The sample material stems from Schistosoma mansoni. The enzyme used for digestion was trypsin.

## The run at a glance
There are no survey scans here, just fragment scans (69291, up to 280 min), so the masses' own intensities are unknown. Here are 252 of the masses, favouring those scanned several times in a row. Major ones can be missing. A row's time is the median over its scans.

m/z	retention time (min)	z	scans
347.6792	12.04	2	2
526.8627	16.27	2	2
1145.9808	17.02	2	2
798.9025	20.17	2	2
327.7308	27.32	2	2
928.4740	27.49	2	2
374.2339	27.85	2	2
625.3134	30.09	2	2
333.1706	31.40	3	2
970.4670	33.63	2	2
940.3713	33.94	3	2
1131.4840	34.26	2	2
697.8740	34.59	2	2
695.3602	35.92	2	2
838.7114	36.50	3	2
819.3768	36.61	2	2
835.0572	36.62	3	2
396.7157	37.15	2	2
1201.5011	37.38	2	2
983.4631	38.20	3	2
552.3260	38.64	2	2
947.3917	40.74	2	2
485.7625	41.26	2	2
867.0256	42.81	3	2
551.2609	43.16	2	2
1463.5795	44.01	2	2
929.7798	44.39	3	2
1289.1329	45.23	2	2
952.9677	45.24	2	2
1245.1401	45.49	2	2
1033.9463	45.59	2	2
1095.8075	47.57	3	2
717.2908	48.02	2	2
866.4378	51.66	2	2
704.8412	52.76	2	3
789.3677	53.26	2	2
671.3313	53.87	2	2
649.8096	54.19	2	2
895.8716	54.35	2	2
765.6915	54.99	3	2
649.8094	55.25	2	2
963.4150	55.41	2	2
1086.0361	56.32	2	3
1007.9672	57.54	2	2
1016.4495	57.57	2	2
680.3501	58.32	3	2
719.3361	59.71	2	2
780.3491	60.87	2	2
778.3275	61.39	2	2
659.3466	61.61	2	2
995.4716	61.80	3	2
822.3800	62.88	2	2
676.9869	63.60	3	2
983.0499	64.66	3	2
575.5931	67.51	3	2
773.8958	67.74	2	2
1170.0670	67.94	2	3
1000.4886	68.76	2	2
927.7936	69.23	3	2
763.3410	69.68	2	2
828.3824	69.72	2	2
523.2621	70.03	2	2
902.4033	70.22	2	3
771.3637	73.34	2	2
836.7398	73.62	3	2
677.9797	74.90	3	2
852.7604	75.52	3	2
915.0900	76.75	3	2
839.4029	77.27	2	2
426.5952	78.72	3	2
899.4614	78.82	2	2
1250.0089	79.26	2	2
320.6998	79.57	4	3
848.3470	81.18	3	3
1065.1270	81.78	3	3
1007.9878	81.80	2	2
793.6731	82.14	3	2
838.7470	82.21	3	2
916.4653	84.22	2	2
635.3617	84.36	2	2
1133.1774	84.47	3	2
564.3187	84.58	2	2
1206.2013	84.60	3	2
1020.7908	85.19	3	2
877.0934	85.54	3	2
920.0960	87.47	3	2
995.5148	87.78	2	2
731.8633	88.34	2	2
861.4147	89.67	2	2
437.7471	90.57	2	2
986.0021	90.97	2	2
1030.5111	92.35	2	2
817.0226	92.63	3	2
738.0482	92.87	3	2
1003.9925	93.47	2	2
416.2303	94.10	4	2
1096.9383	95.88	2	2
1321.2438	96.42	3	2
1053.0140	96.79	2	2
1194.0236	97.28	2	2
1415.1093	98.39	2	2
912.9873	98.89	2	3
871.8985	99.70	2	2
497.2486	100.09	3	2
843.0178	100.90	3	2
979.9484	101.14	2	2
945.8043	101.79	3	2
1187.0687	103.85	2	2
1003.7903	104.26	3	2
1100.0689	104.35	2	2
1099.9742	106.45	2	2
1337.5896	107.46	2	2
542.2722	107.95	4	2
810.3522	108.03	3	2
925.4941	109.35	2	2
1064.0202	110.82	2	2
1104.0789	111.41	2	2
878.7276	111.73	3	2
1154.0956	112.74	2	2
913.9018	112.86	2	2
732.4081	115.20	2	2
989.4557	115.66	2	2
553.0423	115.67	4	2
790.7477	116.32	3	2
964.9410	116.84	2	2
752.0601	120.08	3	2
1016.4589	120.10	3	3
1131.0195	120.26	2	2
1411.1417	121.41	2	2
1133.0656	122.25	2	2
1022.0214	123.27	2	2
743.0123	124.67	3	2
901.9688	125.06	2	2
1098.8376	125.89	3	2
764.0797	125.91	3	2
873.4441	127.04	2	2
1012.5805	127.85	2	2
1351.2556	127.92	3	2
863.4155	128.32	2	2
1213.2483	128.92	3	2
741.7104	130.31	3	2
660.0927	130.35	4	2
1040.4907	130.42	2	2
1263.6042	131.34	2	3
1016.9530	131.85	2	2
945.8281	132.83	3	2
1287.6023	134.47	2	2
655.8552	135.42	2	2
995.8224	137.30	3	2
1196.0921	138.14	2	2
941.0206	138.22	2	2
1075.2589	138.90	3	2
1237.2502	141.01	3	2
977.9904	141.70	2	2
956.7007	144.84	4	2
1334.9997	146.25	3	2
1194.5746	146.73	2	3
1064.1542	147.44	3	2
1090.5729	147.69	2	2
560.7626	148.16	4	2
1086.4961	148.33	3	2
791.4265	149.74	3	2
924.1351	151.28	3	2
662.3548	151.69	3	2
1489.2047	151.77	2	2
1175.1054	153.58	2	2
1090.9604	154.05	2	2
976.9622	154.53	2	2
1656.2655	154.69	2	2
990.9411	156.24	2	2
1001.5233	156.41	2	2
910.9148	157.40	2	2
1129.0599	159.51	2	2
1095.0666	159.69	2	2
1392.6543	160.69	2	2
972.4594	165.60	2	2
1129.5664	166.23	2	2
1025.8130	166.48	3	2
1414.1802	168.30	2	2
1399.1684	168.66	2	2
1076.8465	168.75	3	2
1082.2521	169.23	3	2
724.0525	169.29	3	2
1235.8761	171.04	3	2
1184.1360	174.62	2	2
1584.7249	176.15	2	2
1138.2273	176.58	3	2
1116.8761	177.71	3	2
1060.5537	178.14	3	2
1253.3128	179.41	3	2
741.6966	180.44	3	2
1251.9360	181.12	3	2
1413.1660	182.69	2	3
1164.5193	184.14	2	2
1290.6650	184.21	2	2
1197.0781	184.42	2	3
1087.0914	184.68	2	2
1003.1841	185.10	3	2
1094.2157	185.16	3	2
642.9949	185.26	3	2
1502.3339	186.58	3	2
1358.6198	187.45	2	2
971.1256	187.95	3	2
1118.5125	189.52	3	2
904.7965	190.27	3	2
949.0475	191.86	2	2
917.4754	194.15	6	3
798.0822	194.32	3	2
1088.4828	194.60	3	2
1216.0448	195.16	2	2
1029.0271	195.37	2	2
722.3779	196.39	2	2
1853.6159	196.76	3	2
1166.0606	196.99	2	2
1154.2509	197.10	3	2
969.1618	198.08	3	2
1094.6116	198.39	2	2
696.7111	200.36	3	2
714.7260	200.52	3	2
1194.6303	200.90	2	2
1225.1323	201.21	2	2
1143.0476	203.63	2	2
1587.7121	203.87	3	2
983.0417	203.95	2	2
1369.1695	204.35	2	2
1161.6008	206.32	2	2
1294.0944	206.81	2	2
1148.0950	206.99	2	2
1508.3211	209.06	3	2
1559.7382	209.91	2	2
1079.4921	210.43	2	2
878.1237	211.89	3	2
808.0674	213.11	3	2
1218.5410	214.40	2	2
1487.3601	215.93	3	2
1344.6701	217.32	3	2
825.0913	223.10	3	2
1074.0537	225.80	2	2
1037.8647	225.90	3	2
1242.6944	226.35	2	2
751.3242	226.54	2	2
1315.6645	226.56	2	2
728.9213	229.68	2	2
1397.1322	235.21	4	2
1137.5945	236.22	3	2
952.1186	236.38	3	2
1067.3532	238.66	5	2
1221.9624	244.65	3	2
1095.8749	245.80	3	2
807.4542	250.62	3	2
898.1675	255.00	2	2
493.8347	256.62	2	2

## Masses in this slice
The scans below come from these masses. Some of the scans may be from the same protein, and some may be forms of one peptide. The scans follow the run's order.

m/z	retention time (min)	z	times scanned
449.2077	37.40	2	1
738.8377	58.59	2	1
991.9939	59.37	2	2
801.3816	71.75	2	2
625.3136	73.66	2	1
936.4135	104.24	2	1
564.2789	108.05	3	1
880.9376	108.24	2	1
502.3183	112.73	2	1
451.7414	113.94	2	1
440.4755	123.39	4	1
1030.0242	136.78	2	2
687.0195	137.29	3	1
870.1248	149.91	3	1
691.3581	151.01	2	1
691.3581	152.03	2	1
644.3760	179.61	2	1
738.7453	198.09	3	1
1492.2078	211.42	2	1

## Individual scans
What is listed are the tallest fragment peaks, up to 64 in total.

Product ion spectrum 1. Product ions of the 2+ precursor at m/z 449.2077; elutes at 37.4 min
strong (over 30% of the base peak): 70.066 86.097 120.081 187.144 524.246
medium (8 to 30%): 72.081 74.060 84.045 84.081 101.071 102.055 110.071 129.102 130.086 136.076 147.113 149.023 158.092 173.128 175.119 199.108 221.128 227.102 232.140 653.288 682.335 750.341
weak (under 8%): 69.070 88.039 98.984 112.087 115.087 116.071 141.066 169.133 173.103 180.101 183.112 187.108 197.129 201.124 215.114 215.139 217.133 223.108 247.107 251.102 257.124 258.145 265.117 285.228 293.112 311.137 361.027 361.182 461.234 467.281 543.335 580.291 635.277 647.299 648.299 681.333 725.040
First choice: FPEYEGR, 0.99
Peak annotations:
175.119: y1
232.140: y2
361.182: y3
524.246: y4
653.288: y5
750.341: y6
158.092: y1-NH3
215.114: y2-NH3
635.277: y5-H2O
217.133: a2
199.108: int(PE-CO)
227.102: int(PE)
265.117: int(EY-CO)
293.112: int(EY)
70.066: imm(P)
84.045: imm(E-H2O)
102.055: imm(E)
112.087: imm(R-NH3)
120.081: imm(F)
136.076: imm(Y)

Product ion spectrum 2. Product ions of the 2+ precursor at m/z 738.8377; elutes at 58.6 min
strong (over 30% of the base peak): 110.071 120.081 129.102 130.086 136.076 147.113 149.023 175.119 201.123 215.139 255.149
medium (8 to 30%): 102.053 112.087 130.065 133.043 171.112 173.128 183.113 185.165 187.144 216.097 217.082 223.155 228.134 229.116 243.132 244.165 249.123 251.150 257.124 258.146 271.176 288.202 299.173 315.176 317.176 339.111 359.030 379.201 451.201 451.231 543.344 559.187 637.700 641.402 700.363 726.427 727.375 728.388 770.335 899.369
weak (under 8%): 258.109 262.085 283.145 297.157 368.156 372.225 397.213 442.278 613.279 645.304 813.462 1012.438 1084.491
First choice: no confident match

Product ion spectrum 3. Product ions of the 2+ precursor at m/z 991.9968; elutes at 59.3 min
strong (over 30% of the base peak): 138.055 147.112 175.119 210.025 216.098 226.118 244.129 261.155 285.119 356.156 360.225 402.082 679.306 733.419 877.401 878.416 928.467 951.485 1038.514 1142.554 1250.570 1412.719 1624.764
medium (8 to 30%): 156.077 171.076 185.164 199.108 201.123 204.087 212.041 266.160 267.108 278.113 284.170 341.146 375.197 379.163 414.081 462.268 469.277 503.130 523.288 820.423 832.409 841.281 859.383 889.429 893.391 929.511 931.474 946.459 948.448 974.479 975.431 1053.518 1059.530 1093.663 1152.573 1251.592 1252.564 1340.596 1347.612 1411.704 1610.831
First choice: NTSAPTPSHVEEPIYVNK, 0.90
Peak annotations:
147.112: y1
261.155: y2
360.225: y3
523.288: y4
733.419: y6
1411.704: y12
216.098: b2
1250.570: b12
1347.612: b13
244.129: y2-NH3
832.409: y15-NH3 2+
285.119: b3-H2O
356.156: b4-H2O
974.479: b10-H2O
679.306: int(PSHVEE)

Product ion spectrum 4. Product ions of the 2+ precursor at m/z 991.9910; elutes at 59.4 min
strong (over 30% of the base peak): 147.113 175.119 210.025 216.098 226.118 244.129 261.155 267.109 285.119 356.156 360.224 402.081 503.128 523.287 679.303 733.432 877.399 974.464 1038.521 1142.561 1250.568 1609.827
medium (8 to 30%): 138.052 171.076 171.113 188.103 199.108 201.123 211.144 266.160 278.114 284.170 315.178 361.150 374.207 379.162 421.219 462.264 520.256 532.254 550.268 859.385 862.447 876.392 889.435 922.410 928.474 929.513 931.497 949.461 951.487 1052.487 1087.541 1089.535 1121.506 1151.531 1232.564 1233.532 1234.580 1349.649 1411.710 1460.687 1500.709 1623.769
Same precursor as scan 3 and at about the same time. Shared peaks include scan 3's b2, b12, y1, y2, y3, y4, y6 and y12.
First choice: NTSAPTPSHVEEPIYVNK, 0.99
Peak annotations:
147.113: y1
261.155: y2
360.224: y3
523.287: y4
733.432: y6
1411.710: y12
1609.827: y14
216.098: b2
1121.506: b11
1250.568: b12
1460.687: b14
1623.769: b15
244.129: y2-NH3
285.119: b3-H2O
356.156: b4-H2O
876.392: b9-NH3
974.464: b10-H2O
1232.564: b12-H2O
1233.532: b12-NH3
188.103: a2
171.113: int(PT-CO)
199.108: int(PT)
211.144: int(PI)
374.207: int(PIY)
421.219: int(PSHV)
679.303: int(PSHVEE)

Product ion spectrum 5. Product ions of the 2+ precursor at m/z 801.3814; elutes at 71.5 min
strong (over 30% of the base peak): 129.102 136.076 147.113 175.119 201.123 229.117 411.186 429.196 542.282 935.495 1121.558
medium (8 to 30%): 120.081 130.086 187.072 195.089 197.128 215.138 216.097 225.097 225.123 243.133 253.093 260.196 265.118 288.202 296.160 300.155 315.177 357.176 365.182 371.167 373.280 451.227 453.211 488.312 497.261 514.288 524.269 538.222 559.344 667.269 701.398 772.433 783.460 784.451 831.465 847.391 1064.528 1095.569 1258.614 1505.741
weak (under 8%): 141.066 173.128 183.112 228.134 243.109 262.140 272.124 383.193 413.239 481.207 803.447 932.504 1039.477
First choice: DIDHGEYAGNIIER, 0.99
Peak annotations:
175.119: y1
701.398: y6
772.433: y7
935.495: y8
1064.528: y9
1121.558: y10
1258.614: y11
229.117: b2
481.207: b4
538.222: b5
667.269: b6
201.123: a2
453.211: a4
243.109: int(AGN)
136.076: imm(Y)

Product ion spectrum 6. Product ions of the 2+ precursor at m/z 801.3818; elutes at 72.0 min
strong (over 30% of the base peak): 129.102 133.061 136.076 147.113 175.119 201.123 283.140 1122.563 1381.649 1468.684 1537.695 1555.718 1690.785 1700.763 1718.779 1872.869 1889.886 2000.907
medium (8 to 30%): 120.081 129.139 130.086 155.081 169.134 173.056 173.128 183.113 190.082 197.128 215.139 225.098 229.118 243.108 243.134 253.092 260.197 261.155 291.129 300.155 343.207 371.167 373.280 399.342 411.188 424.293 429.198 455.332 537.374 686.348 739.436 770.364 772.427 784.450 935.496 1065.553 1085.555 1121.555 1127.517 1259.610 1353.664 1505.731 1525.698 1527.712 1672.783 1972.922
Same precursor as scan 5 and at about the same time. Shared peaks include scan 5's b2, y1, y7, y8 and y10.
First choice: DIDHGEYAGNIIER, 0.90
Peak annotations:
175.119: y1
772.427: y7
935.496: y8
1121.555: y10
229.118: b2
201.123: a2
136.076: imm(Y)

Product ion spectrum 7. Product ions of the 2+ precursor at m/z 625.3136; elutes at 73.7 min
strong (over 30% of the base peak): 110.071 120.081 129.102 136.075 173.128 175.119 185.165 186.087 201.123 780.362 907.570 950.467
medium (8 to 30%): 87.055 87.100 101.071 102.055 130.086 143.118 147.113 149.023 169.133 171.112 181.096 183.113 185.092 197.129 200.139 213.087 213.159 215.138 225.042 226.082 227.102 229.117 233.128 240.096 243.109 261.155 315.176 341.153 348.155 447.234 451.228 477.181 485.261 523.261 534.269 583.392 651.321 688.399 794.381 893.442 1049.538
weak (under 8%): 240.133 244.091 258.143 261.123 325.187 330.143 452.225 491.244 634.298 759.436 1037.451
First choice: LVENPYSWNK, 0.99
Peak annotations:
147.113: y1
261.155: y2
447.234: y3
534.269: y4
794.381: y6
213.159: b2
129.102: y1-H2O
130.086: y1-NH3
185.165: a2
87.055: imm(N)
102.055: imm(E)
136.075: imm(Y)
Likely interfering peptide: SLVGLEQANYR, 2+, precursor 625.33. Ions: y1 175.119, b2 201.123, y3 452.225, y4 523.261, y5 651.321, y6 780.362, y7 893.442, y8 950.467, y9 1049.538

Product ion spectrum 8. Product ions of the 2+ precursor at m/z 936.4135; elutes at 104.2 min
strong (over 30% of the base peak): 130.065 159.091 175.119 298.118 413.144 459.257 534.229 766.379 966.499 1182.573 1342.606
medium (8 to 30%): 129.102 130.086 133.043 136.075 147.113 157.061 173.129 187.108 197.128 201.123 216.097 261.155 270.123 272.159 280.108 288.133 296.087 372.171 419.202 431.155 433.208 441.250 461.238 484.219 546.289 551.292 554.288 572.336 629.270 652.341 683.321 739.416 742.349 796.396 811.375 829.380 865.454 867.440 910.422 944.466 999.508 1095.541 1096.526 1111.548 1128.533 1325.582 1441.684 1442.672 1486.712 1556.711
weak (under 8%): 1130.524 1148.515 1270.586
First choice: EWDVC[Carbamidomethyl]SETVNTNYVR, 0.99
Peak annotations:
175.119: y1
551.292: y4
652.341: y5
766.379: y6
865.454: y7
966.499: y8
1095.541: y9
1182.573: y10
1342.606: y11
1441.684: y12
1556.711: y13
431.155: b3
1325.582: y11-NH3
298.118: b2-H2O
413.144: b3-H2O
288.133: a2
173.129: int(TV-CO)
201.123: int(TV)
216.097: int(NT)
133.043: imm(C(cam))
136.075: imm(Y)
159.091: imm(W)

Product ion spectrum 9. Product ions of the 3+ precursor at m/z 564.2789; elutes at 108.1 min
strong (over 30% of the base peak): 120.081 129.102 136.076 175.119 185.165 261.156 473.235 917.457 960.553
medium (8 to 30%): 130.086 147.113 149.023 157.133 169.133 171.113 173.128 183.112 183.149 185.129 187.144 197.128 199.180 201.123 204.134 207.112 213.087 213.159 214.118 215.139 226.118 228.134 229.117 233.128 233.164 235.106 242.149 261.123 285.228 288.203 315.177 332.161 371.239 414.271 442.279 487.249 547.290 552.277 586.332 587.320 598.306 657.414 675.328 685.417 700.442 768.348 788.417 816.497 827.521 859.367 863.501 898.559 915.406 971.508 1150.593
First choice: ITEHAFC[Carbamidomethyl]FVLPDNK, 0.90
Peak annotations:
147.113: y1
261.156: y2
473.235: y4
215.139: b2
552.277: b5
129.102: y1-H2O
130.086: y1-NH3
197.128: b2-H2O
187.144: a2
120.081: imm(F)

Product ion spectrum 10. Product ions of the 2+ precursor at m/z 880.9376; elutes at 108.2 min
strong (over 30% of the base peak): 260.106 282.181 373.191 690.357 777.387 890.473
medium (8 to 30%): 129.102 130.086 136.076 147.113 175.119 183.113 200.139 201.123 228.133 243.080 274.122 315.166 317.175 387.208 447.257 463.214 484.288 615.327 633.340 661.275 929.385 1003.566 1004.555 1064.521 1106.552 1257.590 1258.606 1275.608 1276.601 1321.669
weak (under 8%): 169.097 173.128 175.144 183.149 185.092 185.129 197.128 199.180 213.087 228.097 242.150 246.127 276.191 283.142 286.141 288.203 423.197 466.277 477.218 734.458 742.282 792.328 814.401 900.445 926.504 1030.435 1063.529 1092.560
First choice: VC[Carbamidomethyl]LLPDYGVEMHTVK, 0.99
Peak annotations:
147.113: y1
484.288: y4
615.327: y5
1063.529: y9
1275.608: y11
260.106: b2
373.191: b3
129.102: y1-H2O
130.086: y1-NH3
466.277: y4-H2O
1257.590: y11-H2O
286.141: int(GVE)
387.208: int(C[Carbamidomethyl]LL)
136.076: imm(Y)
1276.601: y11 isotope

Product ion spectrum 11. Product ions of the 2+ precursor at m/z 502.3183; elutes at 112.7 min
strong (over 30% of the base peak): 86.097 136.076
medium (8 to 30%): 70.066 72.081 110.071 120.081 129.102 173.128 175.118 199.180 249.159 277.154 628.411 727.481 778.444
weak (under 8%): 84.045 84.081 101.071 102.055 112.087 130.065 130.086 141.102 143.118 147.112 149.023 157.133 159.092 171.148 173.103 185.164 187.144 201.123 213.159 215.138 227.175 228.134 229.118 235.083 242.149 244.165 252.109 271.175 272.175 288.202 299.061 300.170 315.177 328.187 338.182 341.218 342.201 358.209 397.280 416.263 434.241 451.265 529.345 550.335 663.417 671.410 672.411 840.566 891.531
First choice: YLVVLQLR, 0.99
Peak annotations:
175.118: y1
288.202: y2
416.263: y3
529.345: y4
628.411: y5
727.481: y6
840.566: y7
277.154: b2
271.175: y2-NH3
358.209: b3-H2O
249.159: a2
185.164: int(LV-CO)
213.159: int(LV)
242.149: int(LQ)
341.218: int(VLQ)
72.081: imm(V)
84.045: imm(Q-NH3)
86.097: imm(L/I)
101.071: imm(Q)
112.087: imm(R-NH3)
136.076: imm(Y)
Likely interfering peptide: IIDIVYLR, 2+, precursor 502.81. Ions: b2 227.175, b3 342.201, y3 451.265, y4 550.335, y5 663.417, y6 778.444, y7 891.531

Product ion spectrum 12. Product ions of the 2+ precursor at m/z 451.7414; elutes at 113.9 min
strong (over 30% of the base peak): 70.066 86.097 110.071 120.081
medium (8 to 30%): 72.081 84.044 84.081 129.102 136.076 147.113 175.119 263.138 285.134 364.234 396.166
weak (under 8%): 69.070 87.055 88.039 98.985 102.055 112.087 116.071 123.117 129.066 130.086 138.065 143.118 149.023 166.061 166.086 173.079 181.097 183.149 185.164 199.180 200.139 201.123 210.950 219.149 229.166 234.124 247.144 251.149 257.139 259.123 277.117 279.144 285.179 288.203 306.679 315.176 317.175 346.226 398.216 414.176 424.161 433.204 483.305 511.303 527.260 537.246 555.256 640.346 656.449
First choice: LIHFEPF, 0.85; something else, 0.15
Peak annotations:
166.086: y1
263.138: y2
364.234: b3
511.303: b4
640.346: b5
346.226: b3-H2O
199.180: a2
483.305: a4
251.149: int(IH)
257.139: int(HF-CO)
277.117: int(FE)
285.134: int(HF)
396.166: int(HFE-H2O)
398.216: int(IHF)
414.176: int(HFE)
527.260: int(IHFE)
70.066: imm(P)
84.044: imm(E-H2O)
86.097: imm(L/I)
102.055: imm(E)
110.071: imm(H)
120.081: imm(F)

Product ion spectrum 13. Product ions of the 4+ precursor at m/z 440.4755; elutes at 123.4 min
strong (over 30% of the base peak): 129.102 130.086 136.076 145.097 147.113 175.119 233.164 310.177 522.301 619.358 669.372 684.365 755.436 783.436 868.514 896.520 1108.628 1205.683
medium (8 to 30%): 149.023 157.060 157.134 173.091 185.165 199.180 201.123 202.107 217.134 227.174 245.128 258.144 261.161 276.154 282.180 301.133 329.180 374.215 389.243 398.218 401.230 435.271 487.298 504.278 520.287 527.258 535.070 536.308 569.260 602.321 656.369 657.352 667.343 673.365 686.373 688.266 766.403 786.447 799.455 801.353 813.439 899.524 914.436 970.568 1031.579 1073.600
First choice: TASDNYHALLHFLEK, 0.99
Peak annotations:
147.113: y1
276.154: y2
536.308: y4
673.365: y5
786.447: y6
899.524: y7
970.568: y8
173.091: b2
129.102: y1-H2O
130.086: y1-NH3
258.144: y2-H2O
145.097: a2
398.218: int(LHF)
435.271: int(HALL)
527.258: int(HFLE)
136.076: imm(Y)

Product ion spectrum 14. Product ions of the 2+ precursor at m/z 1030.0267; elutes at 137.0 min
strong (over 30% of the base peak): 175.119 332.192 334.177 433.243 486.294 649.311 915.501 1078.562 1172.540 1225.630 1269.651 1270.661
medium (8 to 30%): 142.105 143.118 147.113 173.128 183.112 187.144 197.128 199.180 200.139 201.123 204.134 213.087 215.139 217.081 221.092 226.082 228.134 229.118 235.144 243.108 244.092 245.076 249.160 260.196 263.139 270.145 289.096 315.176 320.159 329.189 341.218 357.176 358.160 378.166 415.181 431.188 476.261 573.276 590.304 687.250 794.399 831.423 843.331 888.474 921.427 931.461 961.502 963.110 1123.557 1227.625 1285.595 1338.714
First choice: GIYVDEIPGLAHNIEQYK, 0.90
Peak annotations:
147.113: y1
794.399: y6
931.461: y7
1269.651: y11
334.177: b3
433.243: b4
143.118: a2
Likely interfering peptide: ISENNYLFYGGGGASIGIAR, 2+, precursor 1030.02. Ions: y1 175.119, b2 201.123, y11 915.501, y12 1078.562, y13 1225.630, y14 1338.714

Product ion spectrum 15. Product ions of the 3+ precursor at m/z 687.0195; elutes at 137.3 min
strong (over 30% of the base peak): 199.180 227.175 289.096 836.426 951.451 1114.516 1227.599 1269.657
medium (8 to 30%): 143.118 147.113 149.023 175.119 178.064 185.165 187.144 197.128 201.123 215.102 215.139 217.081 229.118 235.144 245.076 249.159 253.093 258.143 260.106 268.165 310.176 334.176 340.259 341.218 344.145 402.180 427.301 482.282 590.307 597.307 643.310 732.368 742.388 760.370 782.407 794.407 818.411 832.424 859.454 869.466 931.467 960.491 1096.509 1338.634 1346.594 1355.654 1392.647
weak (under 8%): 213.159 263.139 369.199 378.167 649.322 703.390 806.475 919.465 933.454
The same neutral mass as scan 14, in a different charge state and at about the same time. Recurring here: that scan's b3, y1, y6, y7 and y11.
First choice: GIYVDEIPGLAHNIEQYK, 0.90
Peak annotations:
147.113: y1
310.176: y2
794.407: y6
931.467: y7
1269.657: y11
334.176: b3
143.118: a2

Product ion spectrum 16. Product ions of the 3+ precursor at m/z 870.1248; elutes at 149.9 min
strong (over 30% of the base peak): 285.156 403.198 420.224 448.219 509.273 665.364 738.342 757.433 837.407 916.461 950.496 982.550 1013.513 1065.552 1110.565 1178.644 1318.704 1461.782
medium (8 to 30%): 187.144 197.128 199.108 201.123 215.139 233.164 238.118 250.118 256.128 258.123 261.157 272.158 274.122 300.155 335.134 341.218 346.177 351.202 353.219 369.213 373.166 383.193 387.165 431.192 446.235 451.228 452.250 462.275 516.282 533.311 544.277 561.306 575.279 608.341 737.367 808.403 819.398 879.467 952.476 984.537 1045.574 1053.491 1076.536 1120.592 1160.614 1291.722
First choice: GKDNQLYSLGLTPTGILVYEGQNK, 0.90
Peak annotations:
261.157: y2
446.235: y4
575.279: y5
738.342: y6
837.407: y7
950.496: y8
1120.592: y10
1318.704: y12
819.398: b7
1076.536: b10
1110.565: b21 2+
1045.574: y9-H2O
238.118: int(PTG-H2O)
256.128: int(PTG)
272.158: int(GLT)
300.155: int(TPT)
369.213: int(GLTP)
Likely interfering peptide: IGNYIIGETLGVGTFGK, 2+, precursor 869.97. Ions: b3 285.156, y3 351.202, b4 448.219, y4 452.250, y5 509.273, b5 561.306, y6 608.341, y7 665.364, y11 1065.552, y12 1178.644, y13 1291.722

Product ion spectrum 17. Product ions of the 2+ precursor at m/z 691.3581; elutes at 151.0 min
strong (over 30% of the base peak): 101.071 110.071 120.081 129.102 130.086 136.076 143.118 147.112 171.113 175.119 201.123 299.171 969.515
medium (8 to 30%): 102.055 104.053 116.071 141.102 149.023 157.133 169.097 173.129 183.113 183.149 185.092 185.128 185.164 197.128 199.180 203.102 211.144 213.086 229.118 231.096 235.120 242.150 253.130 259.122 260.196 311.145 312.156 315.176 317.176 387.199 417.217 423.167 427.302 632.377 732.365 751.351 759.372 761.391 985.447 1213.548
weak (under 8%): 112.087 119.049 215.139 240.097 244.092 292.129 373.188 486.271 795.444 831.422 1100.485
First choice: DLTEQYMQLLK, 0.99
Peak annotations:
147.112: y1
260.196: y2
632.377: y5
795.444: y6
229.118: b2
129.102: y1-H2O
130.086: y1-NH3
312.156: b3-H2O
201.123: a2
373.188: int(MQL)
423.167: int(QYM)
486.271: int(MQLL)
101.071: imm(Q)
102.055: imm(E)
104.053: imm(M)
136.076: imm(Y)

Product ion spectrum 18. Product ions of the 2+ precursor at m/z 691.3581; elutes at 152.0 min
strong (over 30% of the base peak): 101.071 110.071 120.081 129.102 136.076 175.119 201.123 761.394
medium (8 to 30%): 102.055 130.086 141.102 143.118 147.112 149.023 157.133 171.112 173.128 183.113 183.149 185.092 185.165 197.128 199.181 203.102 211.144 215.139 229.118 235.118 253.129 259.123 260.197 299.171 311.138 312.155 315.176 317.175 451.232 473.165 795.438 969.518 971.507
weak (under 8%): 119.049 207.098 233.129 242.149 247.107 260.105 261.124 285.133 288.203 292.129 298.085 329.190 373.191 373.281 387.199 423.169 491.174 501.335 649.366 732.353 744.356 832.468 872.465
The same precursor as scan 17. The peaks in common include scan 17's b2, y1, y2 and y6.
First choice: DLTEQYMQLLK, 0.99
Peak annotations:
147.112: y1
260.197: y2
373.281: y3
501.335: y4
795.438: y6
229.118: b2
129.102: y1-H2O
130.086: y1-NH3
312.155: b3-H2O
201.123: a2
373.191: int(MQL)
423.169: int(QYM)
101.071: imm(Q)
102.055: imm(E)
136.076: imm(Y)

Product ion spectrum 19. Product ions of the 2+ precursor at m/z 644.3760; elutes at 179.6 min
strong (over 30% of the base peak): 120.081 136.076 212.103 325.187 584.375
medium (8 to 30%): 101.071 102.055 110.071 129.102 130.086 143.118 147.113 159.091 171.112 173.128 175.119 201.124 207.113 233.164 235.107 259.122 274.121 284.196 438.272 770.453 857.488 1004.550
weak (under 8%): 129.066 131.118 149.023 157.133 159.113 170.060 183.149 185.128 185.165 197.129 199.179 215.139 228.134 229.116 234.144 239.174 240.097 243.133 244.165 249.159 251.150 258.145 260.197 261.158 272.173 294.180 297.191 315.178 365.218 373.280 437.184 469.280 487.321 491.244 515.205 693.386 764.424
First choice: IGLFSWPNILK, 0.99
Peak annotations:
147.113: y1
260.197: y2
373.280: y3
487.321: y4
584.375: y5
770.453: y6
857.488: y7
1004.550: y8
171.112: b2
284.196: b3
129.102: y1-H2O
130.086: y1-NH3
143.118: a2
325.187: int(PNI)
438.272: int(PNIL)
120.081: imm(F)
159.091: imm(W)

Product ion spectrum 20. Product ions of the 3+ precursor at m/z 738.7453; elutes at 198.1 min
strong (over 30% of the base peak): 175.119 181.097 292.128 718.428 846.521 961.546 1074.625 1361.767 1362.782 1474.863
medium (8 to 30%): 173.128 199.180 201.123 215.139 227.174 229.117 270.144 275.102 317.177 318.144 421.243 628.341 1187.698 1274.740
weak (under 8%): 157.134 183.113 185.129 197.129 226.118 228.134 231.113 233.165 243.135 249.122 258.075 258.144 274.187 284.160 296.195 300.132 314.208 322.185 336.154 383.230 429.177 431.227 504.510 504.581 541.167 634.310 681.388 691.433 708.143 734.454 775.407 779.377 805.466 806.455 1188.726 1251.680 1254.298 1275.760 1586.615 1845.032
First choice: YQFTSIISSIIDKPVSLFR, 0.75; something else, 0.25
Peak annotations:
175.119: y1
322.185: y2
718.428: y6
846.521: y7
961.546: y8
1074.625: y9
1187.698: y10
1274.740: y11
1361.767: y12
681.388: y12 2+
1474.863: y13
292.128: b2
275.102: b2-NH3
173.128: int(SI-CO)
183.113: int(SI-H2O)
197.129: int(PV)
199.180: int(II-CO)
201.123: int(SI)
227.174: int(II)
229.117: int(ID)
231.113: int(FT-H2O)
249.122: int(FT)
284.160: int(PVS)
296.195: int(SII-H2O)
314.208: int(SII)
318.144: int(FTS-H2O)
336.154: int(FTS)

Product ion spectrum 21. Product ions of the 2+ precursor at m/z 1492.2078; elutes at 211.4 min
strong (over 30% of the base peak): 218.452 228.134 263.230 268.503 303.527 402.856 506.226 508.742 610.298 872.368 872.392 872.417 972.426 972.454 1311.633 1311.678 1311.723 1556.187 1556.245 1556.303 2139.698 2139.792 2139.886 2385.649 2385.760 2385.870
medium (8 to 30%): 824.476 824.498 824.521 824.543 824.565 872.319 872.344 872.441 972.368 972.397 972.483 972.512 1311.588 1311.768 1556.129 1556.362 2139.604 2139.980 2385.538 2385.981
First choice: NLYDIFSQYGNIEDVQLVFDNYTGR, 0.60; something else, 0.40
Peak annotations:
610.298: y5
872.392: y7
1311.678: y11
228.134: b2
506.226: b4

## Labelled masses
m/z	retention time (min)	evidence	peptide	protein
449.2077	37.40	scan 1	FPEYEGR	Carboxypeptidase (A0A3Q0KRT3)
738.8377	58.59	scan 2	unknown	-
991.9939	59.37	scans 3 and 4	NTSAPTPSHVEEPIYVNK	Putative 4.1 G protein (A0A3Q0KDW0)
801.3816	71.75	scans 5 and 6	DIDHGEYAGNIIER	Synaptotagmin, putative (A0A3Q0KHB1)
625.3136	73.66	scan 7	LVENPYSWNK	Carboxypeptidase (A0A3Q0KRT3)
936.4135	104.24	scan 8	EWDVC[Carbamidomethyl]SETVNTNYVR	Carboxypeptidase (A0A3Q0KRT3)
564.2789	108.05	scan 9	ITEHAFC[Carbamidomethyl]FVLPDNK	Putative 4.1 G protein (A0A3Q0KDW0)
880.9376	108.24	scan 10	VC[Carbamidomethyl]LLPDYGVEMHTVK	Putative 4.1 G protein (A0A3Q0KDW0)
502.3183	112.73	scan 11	YLVVLQLR	Putative 4.1 G protein (A0A3Q0KDW0)
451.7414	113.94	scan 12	LIHFEPF	Carboxypeptidase (A0A3Q0KRT3)
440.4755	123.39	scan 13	TASDNYHALLHFLEK	Carboxypeptidase (A0A3Q0KRT3)
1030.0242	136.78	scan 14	GIYVDEIPGLAHNIEQYK	Synaptotagmin, putative (A0A3Q0KHB1)
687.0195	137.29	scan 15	GIYVDEIPGLAHNIEQYK	Synaptotagmin, putative (A0A3Q0KHB1)
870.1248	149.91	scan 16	GKDNQLYSLGLTPTGILVYEGQNK	Putative 4.1 G protein (A0A3Q0KDW0)
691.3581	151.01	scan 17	DLTEQYMQLLK	Carboxypeptidase (A0A3Q0KRT3)
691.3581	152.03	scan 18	DLTEQYMQLLK	Carboxypeptidase (A0A3Q0KRT3)
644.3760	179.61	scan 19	IGLFSWPNILK	Putative 4.1 G protein (A0A3Q0KDW0)
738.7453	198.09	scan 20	YQFTSIISSIIDKPVSLFR (uncertain)	-
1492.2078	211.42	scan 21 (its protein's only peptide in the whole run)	NLYDIFSQYGNIEDVQLVFDNYTGR (uncertain)	Transformer-2-related (G4VPR1), if the peptide is right (rests on one peptide)

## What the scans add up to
- Scans 1, 7, 8, 12, 13, 17 and 18: 6 peptides of Carboxypeptidase (A0A3Q0KRT3). These scans cover residues 106-115, 145-166, 375-389, 393-403 and 494-500 of its 500 residues.
- Scans 3, 4, 9, 10, 11, 16 and 19: 6 peptides of Putative 4.1 G protein (A0A3Q0KDW0). These scans cover residues 15-32, 134-141, 226-275 and 297-310 of its 567 residues.
- Scans 5, 6, 14 and 15: 2 peptides of Synaptotagmin, putative (A0A3Q0KHB1). These scans cover residues 91-108 and 224-237 of its 404 residues.